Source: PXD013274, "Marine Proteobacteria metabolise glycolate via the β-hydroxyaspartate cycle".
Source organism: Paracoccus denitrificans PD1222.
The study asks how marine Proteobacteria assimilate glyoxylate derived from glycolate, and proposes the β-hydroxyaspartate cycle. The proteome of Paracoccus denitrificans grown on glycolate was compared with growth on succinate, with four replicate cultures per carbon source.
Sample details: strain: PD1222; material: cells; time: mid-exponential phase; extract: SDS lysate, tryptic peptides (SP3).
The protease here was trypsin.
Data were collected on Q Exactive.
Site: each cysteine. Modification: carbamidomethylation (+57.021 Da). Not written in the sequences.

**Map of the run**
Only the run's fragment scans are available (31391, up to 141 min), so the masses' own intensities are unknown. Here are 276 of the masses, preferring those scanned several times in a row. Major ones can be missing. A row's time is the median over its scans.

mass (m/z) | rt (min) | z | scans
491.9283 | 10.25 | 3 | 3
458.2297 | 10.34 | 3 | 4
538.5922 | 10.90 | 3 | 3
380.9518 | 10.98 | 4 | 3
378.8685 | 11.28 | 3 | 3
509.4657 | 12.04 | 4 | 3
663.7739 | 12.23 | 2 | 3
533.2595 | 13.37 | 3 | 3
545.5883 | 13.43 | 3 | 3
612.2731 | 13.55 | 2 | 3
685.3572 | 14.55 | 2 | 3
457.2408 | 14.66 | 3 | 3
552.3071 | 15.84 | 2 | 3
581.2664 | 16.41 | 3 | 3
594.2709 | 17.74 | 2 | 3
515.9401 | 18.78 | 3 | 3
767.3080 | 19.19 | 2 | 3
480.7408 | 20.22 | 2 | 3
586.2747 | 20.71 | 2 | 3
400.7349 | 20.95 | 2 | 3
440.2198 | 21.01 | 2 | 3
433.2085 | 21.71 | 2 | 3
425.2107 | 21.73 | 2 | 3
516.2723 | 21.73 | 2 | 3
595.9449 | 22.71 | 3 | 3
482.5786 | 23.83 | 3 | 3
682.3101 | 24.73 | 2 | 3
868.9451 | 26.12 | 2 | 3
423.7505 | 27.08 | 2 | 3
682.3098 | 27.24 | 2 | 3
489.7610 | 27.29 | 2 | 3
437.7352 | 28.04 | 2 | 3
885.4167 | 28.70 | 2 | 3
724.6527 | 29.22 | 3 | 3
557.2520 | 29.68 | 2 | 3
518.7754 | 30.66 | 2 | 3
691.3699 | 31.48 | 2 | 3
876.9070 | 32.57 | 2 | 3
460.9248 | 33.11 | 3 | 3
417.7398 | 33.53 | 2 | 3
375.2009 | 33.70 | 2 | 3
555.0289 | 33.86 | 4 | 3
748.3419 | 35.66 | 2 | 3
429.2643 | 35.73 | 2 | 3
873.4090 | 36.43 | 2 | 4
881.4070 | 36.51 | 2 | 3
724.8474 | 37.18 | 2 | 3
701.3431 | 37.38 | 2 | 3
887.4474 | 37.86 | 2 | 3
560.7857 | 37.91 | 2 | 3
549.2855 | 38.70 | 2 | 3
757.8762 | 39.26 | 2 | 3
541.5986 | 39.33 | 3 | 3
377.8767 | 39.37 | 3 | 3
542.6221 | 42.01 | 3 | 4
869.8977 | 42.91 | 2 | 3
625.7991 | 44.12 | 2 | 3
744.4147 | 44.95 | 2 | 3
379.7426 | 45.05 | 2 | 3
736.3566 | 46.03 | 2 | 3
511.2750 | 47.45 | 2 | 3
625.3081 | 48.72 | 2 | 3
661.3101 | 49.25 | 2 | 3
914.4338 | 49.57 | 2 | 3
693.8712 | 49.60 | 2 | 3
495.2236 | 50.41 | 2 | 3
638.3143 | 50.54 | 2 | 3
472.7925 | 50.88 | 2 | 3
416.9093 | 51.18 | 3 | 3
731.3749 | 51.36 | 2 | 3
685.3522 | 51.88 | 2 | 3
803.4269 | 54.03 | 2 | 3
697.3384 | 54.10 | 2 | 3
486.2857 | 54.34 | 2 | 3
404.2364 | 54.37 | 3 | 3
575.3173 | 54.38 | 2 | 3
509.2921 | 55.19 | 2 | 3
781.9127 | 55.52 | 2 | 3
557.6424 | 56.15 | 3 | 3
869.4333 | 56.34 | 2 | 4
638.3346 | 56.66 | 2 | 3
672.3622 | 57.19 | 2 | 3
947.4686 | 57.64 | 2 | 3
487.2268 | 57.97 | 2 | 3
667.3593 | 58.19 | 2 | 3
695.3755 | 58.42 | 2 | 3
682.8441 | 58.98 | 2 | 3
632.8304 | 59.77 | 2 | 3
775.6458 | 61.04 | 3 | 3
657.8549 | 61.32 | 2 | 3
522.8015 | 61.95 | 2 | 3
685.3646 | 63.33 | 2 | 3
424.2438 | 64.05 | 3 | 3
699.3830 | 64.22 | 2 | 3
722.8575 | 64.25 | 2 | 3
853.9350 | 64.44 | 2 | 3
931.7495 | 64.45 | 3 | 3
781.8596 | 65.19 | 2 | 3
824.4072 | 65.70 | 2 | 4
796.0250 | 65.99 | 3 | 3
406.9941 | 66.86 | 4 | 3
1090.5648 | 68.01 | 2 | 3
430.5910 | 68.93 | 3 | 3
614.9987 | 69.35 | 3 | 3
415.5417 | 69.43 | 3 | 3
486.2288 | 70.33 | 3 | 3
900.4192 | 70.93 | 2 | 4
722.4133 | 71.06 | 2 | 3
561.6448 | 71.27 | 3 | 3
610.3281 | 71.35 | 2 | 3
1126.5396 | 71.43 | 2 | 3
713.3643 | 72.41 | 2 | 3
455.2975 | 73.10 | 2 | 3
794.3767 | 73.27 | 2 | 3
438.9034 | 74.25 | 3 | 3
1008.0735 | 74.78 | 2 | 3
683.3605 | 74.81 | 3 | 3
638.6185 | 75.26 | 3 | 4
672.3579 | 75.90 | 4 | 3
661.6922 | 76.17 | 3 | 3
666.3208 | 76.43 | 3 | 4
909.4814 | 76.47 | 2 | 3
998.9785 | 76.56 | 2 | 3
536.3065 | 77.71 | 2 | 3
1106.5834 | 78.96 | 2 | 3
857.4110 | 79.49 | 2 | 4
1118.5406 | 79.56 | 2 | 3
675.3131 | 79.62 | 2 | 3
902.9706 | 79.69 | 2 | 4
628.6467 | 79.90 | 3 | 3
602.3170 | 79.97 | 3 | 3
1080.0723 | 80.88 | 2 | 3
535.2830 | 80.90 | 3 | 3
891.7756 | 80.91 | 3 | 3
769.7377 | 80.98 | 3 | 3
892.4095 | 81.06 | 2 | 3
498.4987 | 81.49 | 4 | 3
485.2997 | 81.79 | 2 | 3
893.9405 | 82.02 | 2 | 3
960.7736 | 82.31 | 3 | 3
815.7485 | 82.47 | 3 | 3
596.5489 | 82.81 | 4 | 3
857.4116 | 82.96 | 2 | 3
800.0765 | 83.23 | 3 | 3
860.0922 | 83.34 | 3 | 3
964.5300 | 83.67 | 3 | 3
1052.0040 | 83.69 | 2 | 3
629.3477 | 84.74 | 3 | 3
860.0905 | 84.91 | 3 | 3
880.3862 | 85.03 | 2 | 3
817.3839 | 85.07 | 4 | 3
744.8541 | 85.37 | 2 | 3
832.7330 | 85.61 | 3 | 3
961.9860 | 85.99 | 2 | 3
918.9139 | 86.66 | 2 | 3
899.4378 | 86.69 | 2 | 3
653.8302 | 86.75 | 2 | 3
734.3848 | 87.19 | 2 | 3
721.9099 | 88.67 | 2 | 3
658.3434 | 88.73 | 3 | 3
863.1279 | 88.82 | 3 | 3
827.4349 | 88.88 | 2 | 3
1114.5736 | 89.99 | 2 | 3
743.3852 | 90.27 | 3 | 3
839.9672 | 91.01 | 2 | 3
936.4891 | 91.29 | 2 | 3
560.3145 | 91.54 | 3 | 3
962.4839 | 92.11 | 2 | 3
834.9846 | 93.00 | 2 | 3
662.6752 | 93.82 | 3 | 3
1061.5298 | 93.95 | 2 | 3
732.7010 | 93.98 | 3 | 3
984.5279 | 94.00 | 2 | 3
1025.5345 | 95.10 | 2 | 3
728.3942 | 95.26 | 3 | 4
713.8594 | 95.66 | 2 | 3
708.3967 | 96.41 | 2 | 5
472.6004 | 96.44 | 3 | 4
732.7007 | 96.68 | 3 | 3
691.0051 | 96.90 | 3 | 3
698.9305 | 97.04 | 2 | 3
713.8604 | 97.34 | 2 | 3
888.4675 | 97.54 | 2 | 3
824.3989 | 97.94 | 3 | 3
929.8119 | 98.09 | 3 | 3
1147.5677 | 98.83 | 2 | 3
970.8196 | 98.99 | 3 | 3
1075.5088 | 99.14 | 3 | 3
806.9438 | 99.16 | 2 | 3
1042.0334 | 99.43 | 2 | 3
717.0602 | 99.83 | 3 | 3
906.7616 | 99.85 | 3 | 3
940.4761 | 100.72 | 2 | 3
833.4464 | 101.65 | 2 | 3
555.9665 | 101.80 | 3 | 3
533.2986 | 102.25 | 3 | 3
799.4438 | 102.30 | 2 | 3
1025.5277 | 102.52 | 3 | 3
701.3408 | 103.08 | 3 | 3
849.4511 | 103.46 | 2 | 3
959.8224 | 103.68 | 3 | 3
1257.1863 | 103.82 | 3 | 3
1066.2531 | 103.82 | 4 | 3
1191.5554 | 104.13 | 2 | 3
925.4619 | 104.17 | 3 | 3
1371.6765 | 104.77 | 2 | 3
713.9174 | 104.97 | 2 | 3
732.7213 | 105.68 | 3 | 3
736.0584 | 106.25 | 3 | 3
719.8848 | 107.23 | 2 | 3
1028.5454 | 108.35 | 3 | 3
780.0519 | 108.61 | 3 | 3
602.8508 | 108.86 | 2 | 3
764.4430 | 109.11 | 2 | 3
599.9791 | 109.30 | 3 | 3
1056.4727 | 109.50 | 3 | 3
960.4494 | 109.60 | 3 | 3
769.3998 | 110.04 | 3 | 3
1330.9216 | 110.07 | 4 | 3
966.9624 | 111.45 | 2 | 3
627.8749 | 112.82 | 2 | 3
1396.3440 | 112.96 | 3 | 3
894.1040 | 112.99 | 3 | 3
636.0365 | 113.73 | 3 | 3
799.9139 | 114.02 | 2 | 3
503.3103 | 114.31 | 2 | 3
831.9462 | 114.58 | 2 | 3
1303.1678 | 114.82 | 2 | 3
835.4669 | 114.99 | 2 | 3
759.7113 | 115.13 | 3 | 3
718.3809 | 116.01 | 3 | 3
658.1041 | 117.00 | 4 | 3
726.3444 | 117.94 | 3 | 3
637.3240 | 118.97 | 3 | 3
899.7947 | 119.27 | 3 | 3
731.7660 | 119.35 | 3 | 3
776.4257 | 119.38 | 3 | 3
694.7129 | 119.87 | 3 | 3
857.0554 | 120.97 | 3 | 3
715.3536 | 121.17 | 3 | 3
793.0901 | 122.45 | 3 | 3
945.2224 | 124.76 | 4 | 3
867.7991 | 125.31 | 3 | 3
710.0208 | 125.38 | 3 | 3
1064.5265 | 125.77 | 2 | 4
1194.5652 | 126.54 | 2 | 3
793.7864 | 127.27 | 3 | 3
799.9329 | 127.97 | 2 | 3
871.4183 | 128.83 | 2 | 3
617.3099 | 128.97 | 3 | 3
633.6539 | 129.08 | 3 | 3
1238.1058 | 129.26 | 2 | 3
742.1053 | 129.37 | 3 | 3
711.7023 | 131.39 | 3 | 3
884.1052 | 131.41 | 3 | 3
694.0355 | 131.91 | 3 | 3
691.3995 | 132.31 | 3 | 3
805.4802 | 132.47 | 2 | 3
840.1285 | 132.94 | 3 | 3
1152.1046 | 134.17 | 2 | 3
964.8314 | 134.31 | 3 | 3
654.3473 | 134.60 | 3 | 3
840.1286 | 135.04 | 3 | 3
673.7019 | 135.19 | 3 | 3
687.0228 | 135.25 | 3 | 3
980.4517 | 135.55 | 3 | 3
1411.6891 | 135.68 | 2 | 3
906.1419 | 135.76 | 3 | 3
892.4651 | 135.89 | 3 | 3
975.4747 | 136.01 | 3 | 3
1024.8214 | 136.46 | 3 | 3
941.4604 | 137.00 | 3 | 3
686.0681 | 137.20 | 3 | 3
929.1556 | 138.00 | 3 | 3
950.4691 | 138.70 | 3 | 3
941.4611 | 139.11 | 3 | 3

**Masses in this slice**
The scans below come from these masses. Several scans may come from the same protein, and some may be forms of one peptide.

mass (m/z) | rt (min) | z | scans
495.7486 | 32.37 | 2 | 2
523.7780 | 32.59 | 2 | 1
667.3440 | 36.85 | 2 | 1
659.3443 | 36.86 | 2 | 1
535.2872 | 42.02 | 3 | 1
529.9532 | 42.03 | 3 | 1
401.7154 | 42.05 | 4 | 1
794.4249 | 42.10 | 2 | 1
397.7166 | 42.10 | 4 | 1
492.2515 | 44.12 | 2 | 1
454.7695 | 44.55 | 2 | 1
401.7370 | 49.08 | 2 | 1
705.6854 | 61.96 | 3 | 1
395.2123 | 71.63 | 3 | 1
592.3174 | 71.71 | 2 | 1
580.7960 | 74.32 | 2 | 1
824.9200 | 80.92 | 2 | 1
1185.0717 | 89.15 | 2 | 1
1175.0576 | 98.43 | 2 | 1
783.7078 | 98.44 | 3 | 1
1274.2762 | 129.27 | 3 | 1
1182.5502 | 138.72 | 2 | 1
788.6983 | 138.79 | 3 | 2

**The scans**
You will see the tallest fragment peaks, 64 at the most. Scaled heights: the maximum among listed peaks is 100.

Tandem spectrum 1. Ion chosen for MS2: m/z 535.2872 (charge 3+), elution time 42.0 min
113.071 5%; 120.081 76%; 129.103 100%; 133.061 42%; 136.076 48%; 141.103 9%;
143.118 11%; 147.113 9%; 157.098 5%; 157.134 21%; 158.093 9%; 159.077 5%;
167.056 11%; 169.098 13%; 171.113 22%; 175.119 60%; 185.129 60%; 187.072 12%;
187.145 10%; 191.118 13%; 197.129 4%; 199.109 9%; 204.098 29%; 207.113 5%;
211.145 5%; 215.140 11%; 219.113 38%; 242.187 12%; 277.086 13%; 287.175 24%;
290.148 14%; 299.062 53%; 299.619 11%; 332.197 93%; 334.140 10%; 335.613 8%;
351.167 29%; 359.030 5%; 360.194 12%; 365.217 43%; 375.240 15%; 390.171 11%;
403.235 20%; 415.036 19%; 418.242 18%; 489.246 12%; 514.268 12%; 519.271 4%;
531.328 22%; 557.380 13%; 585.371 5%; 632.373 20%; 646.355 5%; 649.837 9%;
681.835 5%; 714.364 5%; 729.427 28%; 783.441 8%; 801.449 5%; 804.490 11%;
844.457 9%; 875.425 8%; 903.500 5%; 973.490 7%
Ranked matches:
#1 LKM(ox)EIEDPTIKDR, 0.90
Explained peaks:
| m/z | ion |
|---|---|
| 158.093 | y1-NH3 |
| 175.119 | y1 |
| 242.187 | b2 |
| 290.148 | y2 |
| 365.217 | y6^2 |
| 390.171 | int. M(ox)EI |
| 418.242 | y3 |
| 531.328 | y4 |
| 632.373 | y5 |
| 649.837 | y11-CH4SO^2 |
| 681.835 | y11^2 |
| 729.427 | y6 |
| 844.457 | y7 |
| 875.425 | b7 |
| 973.490 | y8 |

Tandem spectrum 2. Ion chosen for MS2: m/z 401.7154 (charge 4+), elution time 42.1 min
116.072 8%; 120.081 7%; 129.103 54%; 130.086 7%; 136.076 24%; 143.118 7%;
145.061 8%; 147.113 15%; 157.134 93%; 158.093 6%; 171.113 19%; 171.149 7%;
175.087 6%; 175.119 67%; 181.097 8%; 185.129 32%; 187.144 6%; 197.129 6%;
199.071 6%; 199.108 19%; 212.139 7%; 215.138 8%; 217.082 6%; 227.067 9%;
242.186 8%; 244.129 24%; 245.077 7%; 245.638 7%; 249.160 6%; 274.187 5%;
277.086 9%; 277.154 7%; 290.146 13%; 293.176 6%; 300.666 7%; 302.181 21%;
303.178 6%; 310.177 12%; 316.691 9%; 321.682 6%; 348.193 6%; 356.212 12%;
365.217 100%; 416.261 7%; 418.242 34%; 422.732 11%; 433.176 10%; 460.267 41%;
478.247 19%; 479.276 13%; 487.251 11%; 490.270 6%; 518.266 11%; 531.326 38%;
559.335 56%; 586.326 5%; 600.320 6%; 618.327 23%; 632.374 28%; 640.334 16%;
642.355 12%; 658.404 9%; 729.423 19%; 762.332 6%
Same neutral mass as scan 1, in a different charge state and at about the same time. Recurring here: that scan's b2, y1, y2, y3, y4, y5, y6 and y6^2.
Ranked matches:
#1 LKM(ox)EIEDPTIKDR, 0.99
Explained peaks:
| m/z | ion |
|---|---|
| 158.093 | y1-NH3 |
| 175.119 | y1 |
| 242.186 | b2 |
| 290.146 | y2 |
| 316.691 | y5^2 |
| 356.212 | y6-H2O^2 |
| 365.217 | y6^2 |
| 418.242 | y3 |
| 422.732 | y7^2 |
| 478.247 | y8-H2O^2 |
| 487.251 | y8^2 |
| 490.270 | a4 |
| 518.266 | b4 |
| 531.326 | y4 |
| 632.374 | y5 |
| 729.423 | y6 |
Apparently also in the isolation window: SGVVWVR, 2+, precursor 401.73. Ions: b2 145.061, b3 244.129, y2 274.187, y3 460.267, y4 559.335, y5 658.404

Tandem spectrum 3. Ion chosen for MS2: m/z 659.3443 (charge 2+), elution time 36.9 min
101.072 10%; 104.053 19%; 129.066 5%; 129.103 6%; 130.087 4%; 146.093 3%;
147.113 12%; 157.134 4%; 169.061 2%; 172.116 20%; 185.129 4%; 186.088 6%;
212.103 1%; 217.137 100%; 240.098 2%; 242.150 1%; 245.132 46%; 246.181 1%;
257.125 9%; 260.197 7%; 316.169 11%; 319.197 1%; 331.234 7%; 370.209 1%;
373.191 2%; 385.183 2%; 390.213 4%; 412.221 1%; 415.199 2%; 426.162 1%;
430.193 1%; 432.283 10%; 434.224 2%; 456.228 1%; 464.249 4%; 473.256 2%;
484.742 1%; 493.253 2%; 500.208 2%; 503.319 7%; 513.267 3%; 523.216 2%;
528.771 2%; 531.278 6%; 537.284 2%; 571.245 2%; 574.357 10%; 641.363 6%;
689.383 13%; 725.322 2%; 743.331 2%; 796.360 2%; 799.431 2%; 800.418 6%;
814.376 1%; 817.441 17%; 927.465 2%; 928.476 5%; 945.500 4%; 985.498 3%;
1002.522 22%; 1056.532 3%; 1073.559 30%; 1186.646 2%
Ranked matches:
#1 MLAGQQDAATALK, 0.99
Explained peaks:
| m/z | ion |
|---|---|
| 101.072 | Q immonium |
| 104.053 | M immonium |
| 129.066 | int. AG |
| 129.103 | y1-H2O |
| 130.087 | y1-NH3 |
| 147.113 | y1 |
| 157.134 | int. LA-CO |
| 185.129 | int. LA |
| 186.088 | int. GQ |
| 217.137 | a2 |
| 242.150 | int. LAG |
| 245.132 | b2 |
| 257.125 | int. QQ |
| 260.197 | y2 |
| 316.169 | b3 |
| 331.234 | y3 |
| 370.209 | int. LAGQ |
| 373.191 | b4 |
| 385.183 | int. AGQQ |
| 432.283 | y4 |
| 464.249 | y9-H2O^2 |
| 473.256 | y9^2 |
| 493.253 | y10-NH3^2 |
| 503.319 | y5 |
| 528.771 | y11-NH3^2 |
| 537.284 | y11^2 |
| 574.357 | y6 |
| 689.383 | y7 |
| 799.431 | y8-H2O |
| 800.418 | y8-NH3 |
| 817.441 | y8 |
| 928.476 | y9-NH3 |
| 945.500 | y9 |
| 985.498 | y10-NH3 |
| 1002.522 | y10 |
| 1056.532 | y11-NH3 |
| 1073.559 | y11 |
| 1186.646 | y12 |

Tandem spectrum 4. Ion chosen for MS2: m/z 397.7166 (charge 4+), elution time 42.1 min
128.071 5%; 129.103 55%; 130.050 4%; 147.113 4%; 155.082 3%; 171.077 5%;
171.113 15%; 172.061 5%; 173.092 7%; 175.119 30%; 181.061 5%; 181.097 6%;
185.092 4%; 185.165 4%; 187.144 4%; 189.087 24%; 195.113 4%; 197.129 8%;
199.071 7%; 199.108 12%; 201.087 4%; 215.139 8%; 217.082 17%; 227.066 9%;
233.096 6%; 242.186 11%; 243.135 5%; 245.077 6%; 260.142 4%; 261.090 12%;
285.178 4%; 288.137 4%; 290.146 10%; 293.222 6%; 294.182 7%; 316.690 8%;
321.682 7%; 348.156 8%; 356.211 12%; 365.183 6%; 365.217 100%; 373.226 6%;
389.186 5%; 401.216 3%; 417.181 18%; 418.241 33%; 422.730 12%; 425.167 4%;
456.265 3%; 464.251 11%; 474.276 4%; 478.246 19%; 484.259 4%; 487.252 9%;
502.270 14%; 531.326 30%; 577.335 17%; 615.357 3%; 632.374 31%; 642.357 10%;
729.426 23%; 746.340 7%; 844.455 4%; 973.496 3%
Against scan 2, this peptide measures about 16.00 Da lighter. Shared peaks include scan 2's y3, y4, y5, y5^2, y6, y6^2, y7^2 and y8^2. Shifted by that mass: scan 2's b4 to 502.270.
Ranked matches:
#1 LKMEIEDPTIKDR, 0.99
Explained peaks:
| m/z | ion |
|---|---|
| 171.113 | int. PT-CO |
| 175.119 | y1 |
| 181.097 | int. PT-H2O |
| 187.144 | int. TI-CO |
| 197.129 | int. TI-H2O |
| 199.108 | int. PT |
| 215.139 | int. TI |
| 217.082 | int. ED-CO |
| 227.066 | int. ED-H2O |
| 233.096 | int. ME-CO |
| 242.186 | b2 |
| 243.135 | int. EI |
| 245.077 | int. ED |
| 260.142 | int. KM |
| 261.090 | int. ME |
| 290.146 | y2 |
| 316.690 | y5^2 |
| 356.211 | y6-H2O^2 |
| 365.217 | y6^2 |
| 373.226 | b3 |
| 389.186 | int. KME |
| 401.216 | y3-NH3 |
| 418.241 | y3 |
| 422.730 | y7^2 |
| 474.276 | a4 |
| 478.246 | y8-H2O^2 |
| 484.259 | b4-H2O |
| 487.252 | y8^2 |
| 502.270 | b4 |
| 531.326 | y4 |
| 615.357 | b5 |
| 632.374 | y5 |
| 729.426 | y6 |
| 844.455 | y7 |
| 973.496 | y8 |

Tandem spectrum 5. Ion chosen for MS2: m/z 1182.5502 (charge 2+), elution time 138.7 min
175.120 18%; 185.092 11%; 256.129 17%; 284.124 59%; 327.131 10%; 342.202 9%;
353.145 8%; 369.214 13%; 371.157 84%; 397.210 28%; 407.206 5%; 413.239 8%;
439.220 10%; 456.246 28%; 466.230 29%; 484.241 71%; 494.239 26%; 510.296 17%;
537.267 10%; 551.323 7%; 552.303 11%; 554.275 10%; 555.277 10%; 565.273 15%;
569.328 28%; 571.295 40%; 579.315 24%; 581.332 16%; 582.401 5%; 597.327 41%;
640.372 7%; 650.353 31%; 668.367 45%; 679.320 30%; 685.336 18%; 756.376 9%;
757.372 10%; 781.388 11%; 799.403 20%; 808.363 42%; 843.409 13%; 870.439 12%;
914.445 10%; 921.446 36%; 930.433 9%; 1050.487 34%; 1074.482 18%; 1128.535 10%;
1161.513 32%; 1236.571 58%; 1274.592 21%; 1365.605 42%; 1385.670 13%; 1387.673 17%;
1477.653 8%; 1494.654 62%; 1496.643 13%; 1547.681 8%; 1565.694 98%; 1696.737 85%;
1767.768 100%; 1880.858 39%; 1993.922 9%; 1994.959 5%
Ranked matches:
#1 SPADLLAMAEEWEIENASTMR, 0.99
Explained peaks:
| m/z | ion |
|---|---|
| 175.120 | y1 |
| 185.092 | b2 |
| 256.129 | b3 |
| 284.124 | int. PAD |
| 342.202 | int. DLL |
| 353.145 | b4-H2O |
| 371.157 | b4 |
| 397.210 | int. PADL |
| 407.206 | y3 |
| 413.239 | int. ADLL |
| 456.246 | a5 |
| 466.230 | b5-H2O |
| 484.241 | b5 |
| 494.239 | y4 |
| 510.296 | int. PADLL |
| 565.273 | y5 |
| 569.328 | a6 |
| 579.315 | b6-H2O |
| 581.332 | int. PADLLA |
| 597.327 | b6 |
| 640.372 | a7 |
| 650.353 | b7-H2O |
| 668.367 | b7 |
| 679.320 | y6 |
| 781.388 | b8-H2O |
| 799.403 | b8 |
| 808.363 | y7 |
| 870.439 | b9 |
| 921.446 | y8 |
| 1050.487 | y9 |
| 1128.535 | b11 |
| 1236.571 | y10 |
| 1365.605 | y11 |
| 1494.654 | y12 |
| 1547.681 | y13-H2O |
| 1565.694 | y13 |
| 1696.737 | y14 |
| 1767.768 | y15 |
| 1880.858 | y16 |
| 1993.922 | y17 |

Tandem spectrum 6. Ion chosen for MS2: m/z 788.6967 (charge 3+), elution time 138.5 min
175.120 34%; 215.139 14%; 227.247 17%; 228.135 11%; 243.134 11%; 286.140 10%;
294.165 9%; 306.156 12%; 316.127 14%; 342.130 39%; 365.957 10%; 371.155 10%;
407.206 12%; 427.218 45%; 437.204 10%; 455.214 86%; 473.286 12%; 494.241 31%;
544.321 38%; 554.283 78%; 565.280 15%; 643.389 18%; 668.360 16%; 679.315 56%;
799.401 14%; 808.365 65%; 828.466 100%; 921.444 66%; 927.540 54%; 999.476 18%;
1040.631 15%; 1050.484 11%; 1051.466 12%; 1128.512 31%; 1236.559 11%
Same neutral mass as scan 5, in a different charge state and at about the same time. The peaks in common include that scan's y3, y4, y5, y6, y7, y8, y9 and y10.
Ranked matches:
#1 SPADLLAMAEEWEIENASTMR, 0.99
Explained peaks:
| m/z | ion |
|---|---|
| 175.120 | y1 |
| 215.139 | int. EI-CO |
| 228.135 | a3 |
| 243.134 | int. EI |
| 306.156 | y2 |
| 316.127 | int. EW |
| 371.155 | b4 |
| 407.206 | y3 |
| 494.241 | y4 |
| 565.280 | y5 |
| 668.360 | b7 |
| 679.315 | y6 |
| 799.401 | b8 |
| 808.365 | y7 |
| 921.444 | y8 |
| 999.476 | b10 |
| 1050.484 | y9 |
| 1128.512 | b11 |
| 1236.559 | y10 |

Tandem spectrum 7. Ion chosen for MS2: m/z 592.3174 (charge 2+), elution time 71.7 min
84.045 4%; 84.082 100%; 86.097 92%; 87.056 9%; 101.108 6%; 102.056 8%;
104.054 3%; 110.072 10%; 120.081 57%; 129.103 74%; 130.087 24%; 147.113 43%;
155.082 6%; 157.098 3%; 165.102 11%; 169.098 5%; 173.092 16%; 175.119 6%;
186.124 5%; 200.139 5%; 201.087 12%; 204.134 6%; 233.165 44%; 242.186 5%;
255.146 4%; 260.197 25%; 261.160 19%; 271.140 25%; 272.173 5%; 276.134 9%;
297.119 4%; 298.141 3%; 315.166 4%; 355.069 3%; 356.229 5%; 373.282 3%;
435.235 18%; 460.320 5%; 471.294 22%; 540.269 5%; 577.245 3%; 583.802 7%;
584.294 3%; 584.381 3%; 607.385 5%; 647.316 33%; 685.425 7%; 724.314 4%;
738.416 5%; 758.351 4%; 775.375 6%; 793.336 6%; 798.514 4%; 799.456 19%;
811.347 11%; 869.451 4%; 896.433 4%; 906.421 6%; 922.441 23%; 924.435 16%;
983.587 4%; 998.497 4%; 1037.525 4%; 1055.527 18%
Ranked matches:
#1 KGEMMFSILK, 0.99
Explained peaks:
| m/z | ion |
|---|---|
| 84.045 | E-H2O immonium |
| 84.082 | K-NH3 immonium |
| 86.097 | L/I immonium |
| 101.108 | a1 |
| 102.056 | E immonium |
| 104.054 | M immonium |
| 120.081 | F immonium |
| 129.103 | y1-H2O |
| 130.087 | y1-NH3 |
| 147.113 | y1 |
| 169.098 | b2-NH3 |
| 186.124 | b2 |
| 242.186 | y2-H2O |
| 260.197 | y2 |
| 298.141 | b3-NH3 |
| 315.166 | b3 |
| 373.282 | y3 |
| 435.235 | y7^2 |
| 460.320 | y4 |
| 577.245 | b5 |
| 583.802 | prec-NH3^2 |
| 607.385 | y5 |
| 724.314 | b6 |
| 738.416 | y6 |
| 793.336 | b7-H2O |
| 811.347 | b7 |
| 869.451 | y7 |
| 896.433 | a8 |
| 906.421 | b8-H2O |
| 924.435 | b8 |
| 998.497 | y8 |
| 1037.525 | b9 |
| 1055.527 | y9 |

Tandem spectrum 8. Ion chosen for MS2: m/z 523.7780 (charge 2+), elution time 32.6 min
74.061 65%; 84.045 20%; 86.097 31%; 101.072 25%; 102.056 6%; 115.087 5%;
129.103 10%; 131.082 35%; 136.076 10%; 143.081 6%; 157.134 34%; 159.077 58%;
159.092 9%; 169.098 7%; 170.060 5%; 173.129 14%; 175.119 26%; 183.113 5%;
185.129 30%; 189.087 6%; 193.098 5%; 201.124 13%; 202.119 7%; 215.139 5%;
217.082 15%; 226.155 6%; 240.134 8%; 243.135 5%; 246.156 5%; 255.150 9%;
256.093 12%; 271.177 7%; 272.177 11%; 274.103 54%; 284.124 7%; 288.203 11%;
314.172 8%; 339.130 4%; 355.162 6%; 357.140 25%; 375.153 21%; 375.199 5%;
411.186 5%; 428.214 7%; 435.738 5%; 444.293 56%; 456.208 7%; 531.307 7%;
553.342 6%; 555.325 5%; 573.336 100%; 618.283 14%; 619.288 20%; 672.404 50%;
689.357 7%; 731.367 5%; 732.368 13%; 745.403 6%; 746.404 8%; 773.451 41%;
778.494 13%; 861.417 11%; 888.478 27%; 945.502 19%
Ranked matches:
#1 TGDTVEGVIR, 0.99
Explained peaks:
| m/z | ion |
|---|---|
| 74.061 | a1 |
| 84.045 | E-H2O immonium |
| 86.097 | L/I immonium |
| 102.056 | E immonium |
| 131.082 | a2 |
| 159.077 | b2 |
| 173.129 | int. TV-CO |
| 175.119 | y1 |
| 183.113 | int. TV-H2O |
| 189.087 | int. DT-CO |
| 201.124 | int. TV |
| 217.082 | int. DT |
| 256.093 | b3-H2O |
| 271.177 | y2-NH3 |
| 274.103 | b3 |
| 288.203 | y2 |
| 357.140 | b4-H2O |
| 375.153 | b4 |
| 435.738 | y8-H2O^2 |
| 444.293 | y4 |
| 456.208 | b5-H2O |
| 555.325 | y5-H2O |
| 573.336 | y5 |
| 672.404 | y6 |
| 773.451 | y7 |
| 888.478 | y8 |
| 945.502 | y9 |

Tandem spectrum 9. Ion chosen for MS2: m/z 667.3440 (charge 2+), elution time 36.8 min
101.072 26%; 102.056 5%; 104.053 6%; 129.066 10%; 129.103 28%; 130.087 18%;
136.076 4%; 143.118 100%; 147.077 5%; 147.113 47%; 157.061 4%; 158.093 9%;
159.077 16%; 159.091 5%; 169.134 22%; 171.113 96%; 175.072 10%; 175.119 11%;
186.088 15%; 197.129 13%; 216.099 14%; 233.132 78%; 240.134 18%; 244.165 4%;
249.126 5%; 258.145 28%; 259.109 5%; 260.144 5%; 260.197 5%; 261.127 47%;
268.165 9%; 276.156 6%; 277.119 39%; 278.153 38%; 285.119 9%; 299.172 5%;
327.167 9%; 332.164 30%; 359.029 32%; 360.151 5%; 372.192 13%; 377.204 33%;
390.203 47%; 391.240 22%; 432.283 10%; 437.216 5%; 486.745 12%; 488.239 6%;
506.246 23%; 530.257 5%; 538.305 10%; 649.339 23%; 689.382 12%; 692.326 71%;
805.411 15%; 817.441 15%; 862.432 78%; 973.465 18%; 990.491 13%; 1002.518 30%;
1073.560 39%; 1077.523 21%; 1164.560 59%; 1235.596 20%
Relative to scan 3, the neutral mass is about 16.00 Da heavier. The peaks in common include scan 3's y1, y2, y4, y7, y8, y10 and y11. Shifted by that mass: scan 3's b2 to 261.127, b3 to 332.164.
Ranked matches:
#1 M(ox)LAGQQDAATALK, 0.99
Explained peaks:
| m/z | ion |
|---|---|
| 101.072 | Q immonium |
| 104.053 | M immonium |
| 129.103 | y1-H2O |
| 130.087 | y1-NH3 |
| 147.113 | y1 |
| 197.129 | b2-CH4SO |
| 233.132 | a2 |
| 260.197 | y2 |
| 261.127 | b2 |
| 268.165 | b3-CH4SO |
| 332.164 | b3 |
| 432.283 | y4 |
| 689.382 | y7 |
| 817.441 | y8 |
| 1002.518 | y10 |
| 1073.560 | y11 |

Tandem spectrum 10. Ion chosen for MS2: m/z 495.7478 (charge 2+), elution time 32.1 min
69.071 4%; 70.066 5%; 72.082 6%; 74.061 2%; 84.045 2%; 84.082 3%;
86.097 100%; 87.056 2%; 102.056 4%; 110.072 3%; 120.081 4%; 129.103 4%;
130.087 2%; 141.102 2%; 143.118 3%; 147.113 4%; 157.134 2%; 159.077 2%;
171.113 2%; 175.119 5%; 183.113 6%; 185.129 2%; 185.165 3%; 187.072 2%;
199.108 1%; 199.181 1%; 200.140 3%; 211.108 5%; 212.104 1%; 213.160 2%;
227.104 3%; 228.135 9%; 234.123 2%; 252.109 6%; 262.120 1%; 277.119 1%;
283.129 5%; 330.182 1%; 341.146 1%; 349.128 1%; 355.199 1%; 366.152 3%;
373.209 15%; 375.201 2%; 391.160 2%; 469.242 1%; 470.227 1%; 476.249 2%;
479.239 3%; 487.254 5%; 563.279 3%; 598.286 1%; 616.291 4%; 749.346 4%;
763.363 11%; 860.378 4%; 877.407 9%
Ranked matches:
#1 INFENPEK, 0.99
Explained peaks:
| m/z | ion |
|---|---|
| 70.066 | P immonium |
| 84.045 | E-H2O immonium |
| 84.082 | K-NH3 immonium |
| 86.097 | L/I immonium |
| 87.056 | N immonium |
| 102.056 | E immonium |
| 120.081 | F immonium |
| 129.103 | y1-H2O |
| 130.087 | y1-NH3 |
| 147.113 | y1 |
| 199.108 | int. PE-CO |
| 200.140 | a2 |
| 211.108 | b2-NH3 |
| 212.104 | int. NP |
| 227.104 | int. PE |
| 228.135 | b2 |
| 234.123 | int. NF-CO |
| 262.120 | int. NF |
| 277.119 | int. FE |
| 341.146 | int. ENP |
| 355.199 | y3-H2O |
| 373.209 | y3 |
| 375.201 | b3 |
| 391.160 | int. NFE |
| 469.242 | y4-H2O |
| 470.227 | y4-NH3 |
| 487.254 | y4 |
| 598.286 | y5-H2O |
| 616.291 | y5 |
| 763.363 | y6 |
| 860.378 | y7-NH3 |
| 877.407 | y7 |

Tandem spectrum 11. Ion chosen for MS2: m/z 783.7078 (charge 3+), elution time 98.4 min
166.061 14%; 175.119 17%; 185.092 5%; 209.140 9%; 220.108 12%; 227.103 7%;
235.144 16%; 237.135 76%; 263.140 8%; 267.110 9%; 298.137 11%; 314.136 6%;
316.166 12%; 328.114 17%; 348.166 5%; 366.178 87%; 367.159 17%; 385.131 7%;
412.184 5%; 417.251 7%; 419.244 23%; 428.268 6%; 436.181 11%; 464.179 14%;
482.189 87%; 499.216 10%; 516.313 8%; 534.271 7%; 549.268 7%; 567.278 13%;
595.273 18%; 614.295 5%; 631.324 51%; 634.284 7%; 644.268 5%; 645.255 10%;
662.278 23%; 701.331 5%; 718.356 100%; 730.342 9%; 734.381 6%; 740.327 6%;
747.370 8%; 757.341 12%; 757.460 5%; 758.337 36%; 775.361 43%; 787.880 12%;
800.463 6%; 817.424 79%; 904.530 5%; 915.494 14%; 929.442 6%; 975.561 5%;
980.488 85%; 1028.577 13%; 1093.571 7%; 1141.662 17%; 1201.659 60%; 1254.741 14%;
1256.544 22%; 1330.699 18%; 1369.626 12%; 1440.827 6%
Ranked matches:
#1 SPEANYLPGPDDIYVSPDMIR, 0.99
Explained peaks:
| m/z | ion |
|---|---|
| 175.119 | y1 |
| 185.092 | b2 |
| 227.103 | int. PE |
| 235.144 | int. YV-CO |
| 263.140 | int. YV |
| 298.137 | int. PEA |
| 314.136 | b3 |
| 316.166 | y5^2 |
| 328.114 | int. PDD |
| 367.159 | b4-H2O |
| 412.184 | int. PEAN |
| 419.244 | y3 |
| 482.189 | b5-NH3 |
| 499.216 | b5 |
| 534.271 | y4 |
| 595.273 | int. PGPDDI |
| 614.295 | y5-NH3 |
| 631.324 | y5 |
| 634.284 | a6 |
| 644.268 | b6-H2O |
| 645.255 | b6-NH3 |
| 662.278 | b6 |
| 701.331 | y6-NH3 |
| 718.356 | y6 |
| 730.342 | y13-H2O^2 |
| 747.370 | a7 |
| 758.337 | b7-NH3 |
| 775.361 | b7 |
| 787.880 | y14^2 |
| 817.424 | y7 |
| 929.442 | b9 |
| 980.488 | y8 |
| 1093.571 | y9 |
| 1256.544 | b12 |
| 1369.626 | b13 |

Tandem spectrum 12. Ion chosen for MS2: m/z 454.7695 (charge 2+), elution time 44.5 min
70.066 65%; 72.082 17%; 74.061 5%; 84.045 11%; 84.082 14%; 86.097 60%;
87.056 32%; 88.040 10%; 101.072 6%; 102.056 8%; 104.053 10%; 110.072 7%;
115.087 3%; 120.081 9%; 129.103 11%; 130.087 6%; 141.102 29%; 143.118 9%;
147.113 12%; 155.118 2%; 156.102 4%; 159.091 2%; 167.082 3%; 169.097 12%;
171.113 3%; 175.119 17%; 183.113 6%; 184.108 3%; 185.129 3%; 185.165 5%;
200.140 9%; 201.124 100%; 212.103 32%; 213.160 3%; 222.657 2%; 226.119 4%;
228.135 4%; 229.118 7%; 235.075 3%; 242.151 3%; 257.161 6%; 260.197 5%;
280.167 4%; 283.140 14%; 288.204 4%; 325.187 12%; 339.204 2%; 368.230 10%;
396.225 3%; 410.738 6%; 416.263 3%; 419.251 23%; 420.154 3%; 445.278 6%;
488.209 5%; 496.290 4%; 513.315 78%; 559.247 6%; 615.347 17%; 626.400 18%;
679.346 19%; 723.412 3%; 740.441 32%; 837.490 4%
Ranked matches:
#1 APNLPQLR, 0.99
Explained peaks:
| m/z | ion |
|---|---|
| 70.066 | P immonium |
| 84.045 | Q-NH3 immonium |
| 86.097 | L/I immonium |
| 87.056 | N immonium |
| 101.072 | Q immonium |
| 141.102 | a2 |
| 169.097 | b2 |
| 175.119 | y1 |
| 184.108 | int. PN-CO |
| 200.140 | int. NL-CO |
| 212.103 | int. PN |
| 226.119 | int. PQ |
| 228.135 | int. NL |
| 242.151 | int. QL |
| 257.161 | y4^2 |
| 283.140 | b3 |
| 288.204 | y2 |
| 325.187 | int. PNL |
| 339.204 | int. LPQ |
| 368.230 | a4 |
| 396.225 | b4 |
| 410.738 | y7-NH3^2 |
| 416.263 | y3 |
| 419.251 | y7^2 |
| 496.290 | y4-NH3 |
| 513.315 | y4 |
| 626.400 | y5 |
| 723.412 | y6-NH3 |
| 740.441 | y6 |
| 837.490 | y7 |

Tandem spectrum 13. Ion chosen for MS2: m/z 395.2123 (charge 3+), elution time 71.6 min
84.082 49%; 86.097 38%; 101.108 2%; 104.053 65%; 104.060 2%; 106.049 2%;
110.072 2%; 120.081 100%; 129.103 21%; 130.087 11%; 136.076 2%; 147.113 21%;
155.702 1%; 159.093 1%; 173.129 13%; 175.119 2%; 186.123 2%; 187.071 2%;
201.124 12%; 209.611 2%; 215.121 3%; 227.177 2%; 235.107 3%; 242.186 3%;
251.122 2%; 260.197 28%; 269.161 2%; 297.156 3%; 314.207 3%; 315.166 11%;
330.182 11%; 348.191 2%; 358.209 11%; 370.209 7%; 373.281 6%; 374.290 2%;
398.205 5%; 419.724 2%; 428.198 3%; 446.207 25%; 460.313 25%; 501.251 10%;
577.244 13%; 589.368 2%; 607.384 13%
Same neutral mass as scan 7, at another charge and at about the same time. Shared peaks include scan 7's b2, b3, b5, y1, y2, y3, y4 and y5.
Ranked matches:
#1 KGEMMFSILK, 0.99
Explained peaks:
| m/z | ion |
|---|---|
| 84.082 | K-NH3 immonium |
| 86.097 | L/I immonium |
| 101.108 | a1 |
| 104.053 | M immonium |
| 120.081 | F immonium |
| 129.103 | y1-H2O |
| 130.087 | y1-NH3 |
| 147.113 | y1 |
| 173.129 | int. SI-CO |
| 186.123 | b2 |
| 187.071 | int. GE |
| 201.124 | int. SI |
| 227.177 | int. IL |
| 235.107 | int. FS |
| 242.186 | y2-H2O |
| 260.197 | y2 |
| 297.156 | b3-H2O |
| 314.207 | int. SIL |
| 315.166 | b3 |
| 330.182 | int. FSI-H2O |
| 348.191 | int. FSI |
| 373.281 | y3 |
| 428.198 | b4-H2O |
| 446.207 | b4 |
| 460.313 | y4 |
| 577.244 | b5 |
| 589.368 | y5-H2O |
| 607.384 | y5 |

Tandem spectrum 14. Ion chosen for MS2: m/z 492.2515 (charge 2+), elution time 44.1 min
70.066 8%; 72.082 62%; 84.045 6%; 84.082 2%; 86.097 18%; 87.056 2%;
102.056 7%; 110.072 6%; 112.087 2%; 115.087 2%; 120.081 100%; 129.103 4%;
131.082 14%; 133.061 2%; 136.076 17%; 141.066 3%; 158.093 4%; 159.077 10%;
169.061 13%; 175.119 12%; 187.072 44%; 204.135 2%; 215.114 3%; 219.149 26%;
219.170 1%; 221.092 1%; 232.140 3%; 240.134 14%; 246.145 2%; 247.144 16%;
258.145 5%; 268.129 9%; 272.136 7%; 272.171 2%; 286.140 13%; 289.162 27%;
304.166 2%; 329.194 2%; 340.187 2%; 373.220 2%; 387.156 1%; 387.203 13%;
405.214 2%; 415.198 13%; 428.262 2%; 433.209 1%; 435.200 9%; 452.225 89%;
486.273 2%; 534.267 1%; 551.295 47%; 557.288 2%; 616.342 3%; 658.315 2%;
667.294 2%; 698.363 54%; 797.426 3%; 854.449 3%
Ranked matches:
#1 EGVFVYGGR, 0.99
Explained peaks:
| m/z | ion |
|---|---|
| 72.082 | V immonium |
| 84.045 | E-H2O immonium |
| 102.056 | a1 |
| 112.087 | R-NH3 immonium |
| 120.081 | F immonium |
| 136.076 | Y immonium |
| 158.093 | y1-NH3 |
| 159.077 | a2 |
| 169.061 | b2-H2O |
| 175.119 | y1 |
| 187.072 | b2 |
| 215.114 | y2-NH3 |
| 219.149 | int. VF-CO |
| 221.092 | int. YG |
| 232.140 | y2 |
| 247.144 | int. VF |
| 258.145 | a3 |
| 268.129 | b3-H2O |
| 272.136 | y3-NH3 |
| 286.140 | b3 |
| 289.162 | y3 |
| 304.166 | int. GVF |
| 405.214 | a4 |
| 415.198 | b4-H2O |
| 433.209 | b4 |
| 435.200 | y4-NH3 |
| 452.225 | y4 |
| 534.267 | y5-NH3 |
| 551.295 | y5 |
| 698.363 | y6 |
| 797.426 | y7 |
| 854.449 | y8 |

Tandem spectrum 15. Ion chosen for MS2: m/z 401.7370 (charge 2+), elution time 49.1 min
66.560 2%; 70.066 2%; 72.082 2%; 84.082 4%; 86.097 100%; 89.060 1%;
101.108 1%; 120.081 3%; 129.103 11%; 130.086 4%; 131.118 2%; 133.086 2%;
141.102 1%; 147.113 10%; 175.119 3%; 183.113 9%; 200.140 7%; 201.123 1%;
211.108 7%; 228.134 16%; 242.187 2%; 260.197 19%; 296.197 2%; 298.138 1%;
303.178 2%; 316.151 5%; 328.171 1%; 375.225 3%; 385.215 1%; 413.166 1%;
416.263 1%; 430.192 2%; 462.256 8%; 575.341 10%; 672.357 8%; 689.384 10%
Ranked matches:
#1 LNLSDLK, 0.99
Explained peaks:
| m/z | ion |
|---|---|
| 84.082 | K-NH3 immonium |
| 86.097 | L/I immonium |
| 101.108 | K immonium |
| 129.103 | y1-H2O |
| 130.086 | y1-NH3 |
| 147.113 | y1 |
| 183.113 | int. LS-H2O |
| 200.140 | a2 |
| 201.123 | int. LS |
| 211.108 | b2-NH3 |
| 228.134 | b2 |
| 242.187 | y2-H2O |
| 260.197 | y2 |
| 298.138 | int. LSD-H2O |
| 316.151 | int. LSD |
| 375.225 | y3 |
| 430.192 | int. NLSD |
| 462.256 | y4 |
| 575.341 | y5 |
| 672.357 | y6-NH3 |
| 689.384 | y6 |

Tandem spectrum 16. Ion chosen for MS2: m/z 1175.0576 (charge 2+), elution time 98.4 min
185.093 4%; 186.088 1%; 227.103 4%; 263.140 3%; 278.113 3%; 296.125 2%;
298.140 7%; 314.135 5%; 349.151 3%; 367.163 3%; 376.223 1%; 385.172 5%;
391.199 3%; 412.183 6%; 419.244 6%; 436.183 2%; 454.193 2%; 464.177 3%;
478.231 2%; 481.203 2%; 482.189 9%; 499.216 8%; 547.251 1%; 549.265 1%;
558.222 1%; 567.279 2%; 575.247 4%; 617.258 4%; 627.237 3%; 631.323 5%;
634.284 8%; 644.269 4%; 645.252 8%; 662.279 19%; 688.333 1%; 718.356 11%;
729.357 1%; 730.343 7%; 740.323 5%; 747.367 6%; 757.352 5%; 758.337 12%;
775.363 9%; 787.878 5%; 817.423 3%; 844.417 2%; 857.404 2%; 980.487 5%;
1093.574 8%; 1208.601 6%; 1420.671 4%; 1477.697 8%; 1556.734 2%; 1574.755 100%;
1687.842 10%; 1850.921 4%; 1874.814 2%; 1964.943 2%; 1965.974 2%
Same neutral mass as scan 11, at another charge and at about the same time. The peaks in common include scan 11's b7, y3, y5, y6, y7, y8, y9 and y14^2.
Ranked matches:
#1 SPEANYLPGPDDIYVSPDMIR, 0.99
Explained peaks:
| m/z | ion |
|---|---|
| 185.093 | b2 |
| 186.088 | int. AN |
| 227.103 | int. PE |
| 263.140 | int. YV |
| 278.113 | int. NY |
| 296.125 | b3-H2O |
| 298.140 | int. PEA |
| 314.135 | b3 |
| 349.151 | int. ANY |
| 367.163 | b4-H2O |
| 376.223 | int. IYV |
| 385.172 | b4 |
| 391.199 | int. NYL |
| 412.183 | int. PEAN |
| 419.244 | y3 |
| 481.203 | b5-H2O |
| 482.189 | b5-NH3 |
| 499.216 | b5 |
| 575.247 | int. PEANY |
| 631.323 | y5 |
| 634.284 | a6 |
| 644.269 | b6-H2O |
| 645.252 | b6-NH3 |
| 662.279 | b6 |
| 688.333 | int. PEANYL |
| 718.356 | y6 |
| 730.343 | y13-H2O^2 |
| 747.367 | a7 |
| 757.352 | b7-H2O |
| 758.337 | b7-NH3 |
| 775.363 | b7 |
| 787.878 | y14^2 |
| 817.423 | y7 |
| 844.417 | y15^2 |
| 980.487 | y8 |
| 1093.574 | y9 |
| 1208.601 | y10 |
| 1420.671 | y12 |
| 1477.697 | y13 |
| 1556.734 | y14-H2O |
| 1574.755 | y14 |
| 1687.842 | y15 |
| 1964.943 | y17 |

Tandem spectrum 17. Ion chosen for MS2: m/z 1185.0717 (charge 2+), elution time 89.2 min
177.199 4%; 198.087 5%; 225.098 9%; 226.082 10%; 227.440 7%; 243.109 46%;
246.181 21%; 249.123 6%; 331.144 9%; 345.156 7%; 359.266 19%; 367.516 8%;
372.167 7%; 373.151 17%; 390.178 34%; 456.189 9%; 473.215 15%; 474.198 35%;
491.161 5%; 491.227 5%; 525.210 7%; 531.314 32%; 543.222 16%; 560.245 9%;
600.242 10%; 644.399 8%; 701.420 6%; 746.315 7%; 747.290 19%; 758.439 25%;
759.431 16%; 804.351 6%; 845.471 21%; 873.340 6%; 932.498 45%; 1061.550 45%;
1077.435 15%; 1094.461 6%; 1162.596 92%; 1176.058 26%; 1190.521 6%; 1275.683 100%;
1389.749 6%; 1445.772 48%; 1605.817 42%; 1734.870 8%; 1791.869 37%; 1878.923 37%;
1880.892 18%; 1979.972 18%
Ranked matches:
#1 QNFTSGECGILTESSGGLGDIVK, 0.99
Explained peaks:
| m/z | ion |
|---|---|
| 225.098 | b2-H2O |
| 226.082 | b2-NH3 |
| 243.109 | b2 |
| 246.181 | y2 |
| 249.123 | int. FT |
| 331.144 | int. CGI |
| 359.266 | y3 |
| 372.167 | b3-H2O |
| 373.151 | b3-NH3 |
| 390.178 | b3 |
| 473.215 | b4-H2O |
| 474.198 | b4-NH3 |
| 491.227 | b4 |
| 531.314 | y5 |
| 560.245 | b5-H2O |
| 644.399 | y6 |
| 701.420 | y7 |
| 746.315 | b7-H2O |
| 747.290 | b7-NH3 |
| 758.439 | y8 |
| 845.471 | y9 |
| 932.498 | y10 |
| 1061.550 | y11 |
| 1077.435 | b10-NH3 |
| 1094.461 | b10 |
| 1162.596 | y12 |
| 1176.058 | prec-H2O^2 |
| 1190.521 | b11-NH3 |
| 1275.683 | y13 |
| 1445.772 | y15 |
| 1605.817 | y16 |
| 1734.870 | y17 |
| 1791.869 | y18 |
| 1878.923 | y19 |
| 1979.972 | y20 |

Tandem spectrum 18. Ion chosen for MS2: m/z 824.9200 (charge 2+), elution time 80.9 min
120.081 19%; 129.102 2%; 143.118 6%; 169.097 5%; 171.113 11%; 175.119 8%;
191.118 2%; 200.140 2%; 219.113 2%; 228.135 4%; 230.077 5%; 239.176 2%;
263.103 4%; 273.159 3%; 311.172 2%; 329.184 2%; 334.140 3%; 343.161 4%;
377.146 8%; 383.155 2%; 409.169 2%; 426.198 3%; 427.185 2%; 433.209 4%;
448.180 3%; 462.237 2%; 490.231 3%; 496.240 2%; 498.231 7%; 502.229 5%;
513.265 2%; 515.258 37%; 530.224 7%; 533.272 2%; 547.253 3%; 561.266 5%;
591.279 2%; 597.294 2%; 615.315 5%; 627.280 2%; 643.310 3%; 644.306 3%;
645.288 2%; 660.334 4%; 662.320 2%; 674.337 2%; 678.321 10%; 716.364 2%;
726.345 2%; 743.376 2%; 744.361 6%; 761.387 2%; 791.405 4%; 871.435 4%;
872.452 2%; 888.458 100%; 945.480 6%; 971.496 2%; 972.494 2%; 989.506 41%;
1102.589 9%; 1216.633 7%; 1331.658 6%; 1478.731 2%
Ranked matches:
#1 VAFDNLTPLYPNER, 0.99
Explained peaks:
| m/z | ion |
|---|---|
| 120.081 | F immonium |
| 143.118 | a2 |
| 171.113 | b2 |
| 175.119 | y1 |
| 191.118 | int. AF-CO |
| 200.140 | int. NL-CO |
| 219.113 | int. AF |
| 228.135 | int. NL |
| 230.077 | int. DN |
| 263.103 | int. FD |
| 311.172 | int. NLT-H2O |
| 329.184 | int. NLT |
| 334.140 | int. AFD |
| 343.161 | int. DNL |
| 377.146 | int. FDN |
| 433.209 | b4 |
| 448.180 | int. AFDN |
| 490.231 | int. FDNL |
| 498.231 | y4-NH3 |
| 515.258 | y4 |
| 530.224 | b5-NH3 |
| 547.253 | b5 |
| 643.310 | b6-NH3 |
| 660.334 | b6 |
| 678.321 | y5 |
| 743.376 | b7-H2O |
| 744.361 | b7-NH3 |
| 761.387 | b7 |
| 791.405 | y6 |
| 871.435 | y7-NH3 |
| 888.458 | y7 |
| 971.496 | y8-H2O |
| 972.494 | y8-H2O isotope |
| 989.506 | y8 |
| 1102.589 | y9 |
| 1216.633 | y10 |
| 1331.658 | y11 |
| 1478.731 | y12 |

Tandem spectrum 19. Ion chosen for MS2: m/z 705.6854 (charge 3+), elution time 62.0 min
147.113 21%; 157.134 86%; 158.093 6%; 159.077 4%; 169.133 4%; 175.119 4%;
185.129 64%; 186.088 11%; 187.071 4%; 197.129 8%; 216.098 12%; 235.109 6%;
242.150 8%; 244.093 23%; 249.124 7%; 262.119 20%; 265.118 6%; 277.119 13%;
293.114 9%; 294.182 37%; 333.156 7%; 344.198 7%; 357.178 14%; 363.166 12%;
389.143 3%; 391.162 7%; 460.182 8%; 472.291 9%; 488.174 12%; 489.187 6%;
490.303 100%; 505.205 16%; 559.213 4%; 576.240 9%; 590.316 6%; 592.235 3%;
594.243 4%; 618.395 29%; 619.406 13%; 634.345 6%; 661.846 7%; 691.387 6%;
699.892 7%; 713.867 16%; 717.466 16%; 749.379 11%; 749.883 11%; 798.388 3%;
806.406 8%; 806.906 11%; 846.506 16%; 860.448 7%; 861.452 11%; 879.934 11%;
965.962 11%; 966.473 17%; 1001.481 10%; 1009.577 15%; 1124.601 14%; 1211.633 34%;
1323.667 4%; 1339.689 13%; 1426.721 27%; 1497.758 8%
Ranked matches:
#1 IAGDFNASQSDYEVKPVFK, 0.99
Explained peaks:
| m/z | ion |
|---|---|
| 147.113 | y1 |
| 157.134 | a2 |
| 158.093 | int. NA-CO |
| 159.077 | int. AS |
| 185.129 | b2 |
| 186.088 | int. NA |
| 197.129 | y3^2 |
| 216.098 | int. SQ |
| 242.150 | b3 |
| 244.093 | int. AGD |
| 262.119 | int. FN |
| 265.118 | int. YE-CO |
| 293.114 | int. YE |
| 294.182 | y2 |
| 333.156 | int. FNA |
| 344.198 | int. PVF |
| 357.178 | b4 |
| 391.162 | int. AGDF |
| 472.291 | y4-H2O |
| 490.303 | y4 |
| 618.395 | y5 |
| 713.867 | y12^2 |
| 717.466 | y6 |
| 749.379 | y13^2 |
| 749.883 | y13^2 isotope |
| 806.406 | y14^2 |
| 806.906 | y14^2 isotope |
| 846.506 | y7 |
| 879.934 | y15^2 |
| 965.962 | y17^2 |
| 1001.481 | y18^2 |
| 1009.577 | y8 |
| 1124.601 | y9 |
| 1211.633 | y10 |
| 1339.689 | y11 |
| 1426.721 | y12 |
| 1497.758 | y13 |

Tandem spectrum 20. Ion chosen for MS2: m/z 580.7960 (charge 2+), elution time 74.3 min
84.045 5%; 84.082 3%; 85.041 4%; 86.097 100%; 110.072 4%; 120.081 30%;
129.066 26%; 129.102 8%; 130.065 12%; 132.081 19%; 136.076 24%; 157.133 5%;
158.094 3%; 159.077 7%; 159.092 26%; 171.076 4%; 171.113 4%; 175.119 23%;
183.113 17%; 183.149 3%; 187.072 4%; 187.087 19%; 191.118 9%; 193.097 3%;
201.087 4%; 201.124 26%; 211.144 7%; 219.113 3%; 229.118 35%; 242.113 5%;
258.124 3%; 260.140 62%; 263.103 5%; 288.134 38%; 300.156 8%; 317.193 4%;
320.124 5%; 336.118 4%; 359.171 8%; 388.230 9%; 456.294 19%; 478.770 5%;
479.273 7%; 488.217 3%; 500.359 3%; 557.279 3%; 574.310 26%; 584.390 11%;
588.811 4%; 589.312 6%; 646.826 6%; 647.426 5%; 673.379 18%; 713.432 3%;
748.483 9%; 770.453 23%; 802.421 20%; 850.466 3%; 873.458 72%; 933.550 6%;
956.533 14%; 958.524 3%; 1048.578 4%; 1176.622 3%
Ranked matches:
#1 TWAEVWAAAR, 0.99
Explained peaks:
| m/z | ion |
|---|---|
| 84.045 | E-H2O immonium |
| 158.094 | y1-NH3 |
| 159.092 | W immonium |
| 175.119 | y1 |
| 260.140 | a2 |
| 288.134 | b2 |
| 317.193 | y3 |
| 359.171 | b3 |
| 388.230 | y4 |
| 488.217 | b4 |
| 557.279 | y5-NH3 |
| 574.310 | y5 |
| 673.379 | y6 |
| 802.421 | y7 |
| 873.458 | y8 |
Apparently also in the isolation window: LDAFDGYWGEKPALR, 3+, precursor 579.96. Ions: b2 229.118, b3 300.156, y4 456.294, y5 584.390, y6 713.432, y7 770.453, y8 956.533, y10 1176.622

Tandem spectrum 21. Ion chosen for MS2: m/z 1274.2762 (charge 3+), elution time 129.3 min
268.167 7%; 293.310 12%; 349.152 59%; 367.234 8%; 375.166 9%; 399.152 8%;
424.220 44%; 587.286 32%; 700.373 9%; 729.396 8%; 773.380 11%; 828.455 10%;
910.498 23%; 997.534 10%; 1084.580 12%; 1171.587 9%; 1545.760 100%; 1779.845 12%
Ranked matches:
#1 GQYLPGIVGYYSTPEGDMLSFPYNSSSPILYYNK, 0.90
Explained peaks:
| m/z | ion |
|---|---|
| 268.167 | int. LPG |
| 349.152 | b3 |
| 367.234 | int. PGIV |
| 375.166 | int. PYN |
| 399.152 | int. PEGD |
| 424.220 | y3 |
| 587.286 | y4 |
| 700.373 | y5 |
| 729.396 | b7 |
| 773.380 | y13^2 |
| 828.455 | b8 |
| 910.498 | y7 |
| 997.534 | y8 |
| 1084.580 | y9 |
| 1171.587 | y10 |
| 1545.760 | y13 |
| 1779.845 | y15 |

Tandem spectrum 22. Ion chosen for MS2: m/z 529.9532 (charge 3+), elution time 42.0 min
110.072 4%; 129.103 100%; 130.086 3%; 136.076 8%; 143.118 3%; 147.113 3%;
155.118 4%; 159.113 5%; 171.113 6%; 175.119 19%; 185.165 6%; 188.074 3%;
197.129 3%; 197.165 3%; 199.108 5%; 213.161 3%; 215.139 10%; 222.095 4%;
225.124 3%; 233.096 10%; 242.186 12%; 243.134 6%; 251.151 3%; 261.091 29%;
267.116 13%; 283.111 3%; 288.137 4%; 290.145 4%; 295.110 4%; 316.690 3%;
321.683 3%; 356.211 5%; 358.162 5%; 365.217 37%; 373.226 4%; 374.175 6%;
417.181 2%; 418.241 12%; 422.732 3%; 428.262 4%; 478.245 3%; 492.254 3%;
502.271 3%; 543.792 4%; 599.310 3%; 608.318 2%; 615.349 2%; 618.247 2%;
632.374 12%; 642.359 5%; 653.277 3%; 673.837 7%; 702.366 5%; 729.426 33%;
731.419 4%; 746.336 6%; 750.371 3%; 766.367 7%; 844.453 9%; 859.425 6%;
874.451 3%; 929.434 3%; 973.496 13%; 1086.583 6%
The same neutral mass as scan 4, in a different charge state and at about the same time. The peaks in common include that scan's y3, y5, y5^2, y6, y6^2, y7, y7^2 and y8.
Ranked matches:
#1 LKMEIEDPTIKDR, 0.99
Explained peaks:
| m/z | ion |
|---|---|
| 175.119 | y1 |
| 242.186 | b2 |
| 290.145 | y2 |
| 316.690 | y5^2 |
| 356.211 | y6-H2O^2 |
| 358.162 | int. IED |
| 365.217 | y6^2 |
| 373.226 | b3 |
| 374.175 | int. MEI |
| 418.241 | y3 |
| 422.732 | y7^2 |
| 478.245 | y8-H2O^2 |
| 492.254 | y12^3 |
| 502.271 | b4 |
| 543.792 | y9^2 |
| 599.310 | y10-H2O^2 |
| 608.318 | y10^2 |
| 615.349 | b5 |
| 632.374 | y5 |
| 673.837 | y11^2 |
| 729.426 | y6 |
| 844.453 | y7 |
| 859.425 | b7 |
| 973.496 | y8 |
| 1086.583 | y9 |

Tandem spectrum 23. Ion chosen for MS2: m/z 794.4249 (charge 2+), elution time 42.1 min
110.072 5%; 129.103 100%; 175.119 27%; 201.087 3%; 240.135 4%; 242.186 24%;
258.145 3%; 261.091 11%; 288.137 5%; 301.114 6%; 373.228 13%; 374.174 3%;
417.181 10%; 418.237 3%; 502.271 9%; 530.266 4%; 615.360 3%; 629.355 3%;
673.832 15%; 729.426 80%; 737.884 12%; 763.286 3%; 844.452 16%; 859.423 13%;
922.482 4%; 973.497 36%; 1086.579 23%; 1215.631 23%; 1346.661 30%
Same neutral mass as scan 4, in a different charge state and at about the same time. The peaks in common include that scan's b3, b4, b5, y1, y3, y6, y7 and y8.
Ranked matches:
#1 LKMEIEDPTIKDR, 0.99
Explained peaks:
| m/z | ion |
|---|---|
| 175.119 | y1 |
| 242.186 | b2 |
| 261.091 | int. ME |
| 373.228 | b3 |
| 374.174 | int. MEI |
| 418.237 | y3 |
| 502.271 | b4 |
| 615.360 | b5 |
| 673.832 | y11^2 |
| 729.426 | y6 |
| 737.884 | y12^2 |
| 844.452 | y7 |
| 859.423 | b7 |
| 973.497 | y8 |
| 1086.579 | y9 |
| 1215.631 | y10 |
| 1346.661 | y11 |

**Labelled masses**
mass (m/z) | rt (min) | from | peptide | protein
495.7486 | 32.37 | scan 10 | INFENPEK | rho
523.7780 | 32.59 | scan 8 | TGDTVEGVIR | rho
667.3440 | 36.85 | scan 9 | M(ox)LAGQQDAATALK | sn-glycerol-3-phosphate-binding periplasmic protein UgpB (A1B9R0)
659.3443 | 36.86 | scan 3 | MLAGQQDAATALK | sn-glycerol-3-phosphate-binding periplasmic protein UgpB (A1B9R0)
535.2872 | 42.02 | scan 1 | LKM(ox)EIEDPTIKDR | rho
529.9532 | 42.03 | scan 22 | LKMEIEDPTIKDR | rho
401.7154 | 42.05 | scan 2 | LKM(ox)EIEDPTIKDR | rho
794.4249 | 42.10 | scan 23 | LKMEIEDPTIKDR | rho
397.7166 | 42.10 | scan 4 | LKMEIEDPTIKDR | rho
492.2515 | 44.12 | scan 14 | EGVFVYGGR | sn-glycerol-3-phosphate-binding periplasmic protein UgpB (A1B9R0)
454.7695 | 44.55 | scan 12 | APNLPQLR | sn-glycerol-3-phosphate-binding periplasmic protein UgpB (A1B9R0)
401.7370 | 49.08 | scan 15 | LNLSDLK | rho
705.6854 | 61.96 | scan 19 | IAGDFNASQSDYEVKPVFK | sn-glycerol-3-phosphate-binding periplasmic protein UgpB (A1B9R0)
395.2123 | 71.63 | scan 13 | KGEMMFSILK | rho
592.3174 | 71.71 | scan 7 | KGEMMFSILK | rho
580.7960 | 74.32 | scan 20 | TWAEVWAAAR | sn-glycerol-3-phosphate-binding periplasmic protein UgpB (A1B9R0)
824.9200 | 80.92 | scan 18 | VAFDNLTPLYPNER | rho
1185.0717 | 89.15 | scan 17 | QNFTSGECGILTESSGGLGDIVK | sn-glycerol-3-phosphate-binding periplasmic protein UgpB (A1B9R0)
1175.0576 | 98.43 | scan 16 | SPEANYLPGPDDIYVSPDMIR | rho
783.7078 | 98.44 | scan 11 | SPEANYLPGPDDIYVSPDMIR | rho
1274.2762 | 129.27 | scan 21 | GQYLPGIVGYYSTPEGDMLSFPYNSSSPILYYNK | sn-glycerol-3-phosphate-binding periplasmic protein UgpB (A1B9R0)
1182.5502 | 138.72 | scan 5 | SPADLLAMAEEWEIENASTMR | rho
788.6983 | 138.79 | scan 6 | SPADLLAMAEEWEIENASTMR | rho

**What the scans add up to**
- Scans 1, 2, 4, 5, 6, 7, 8, 10, 11, 13, 15, 16, 18, 22 and 23: 8 peptides of Transcription termination factor Rho (rho, A1AXX5). These scans cover residues 17-23, 26-56, 83-103, 109-118, 135-142 and 147-173 of its 434 residues.
- Scans 3, 9, 12, 14, 17, 19, 20 and 21: 7 peptides of sn-glycerol-3-phosphate-binding periplasmic protein UgpB (Pden_4190, A1B9R0). These scans cover residues 41-59, 116-149, 165-174, 240-248, 254-276, 386-393 and 403-415 of its 431 residues.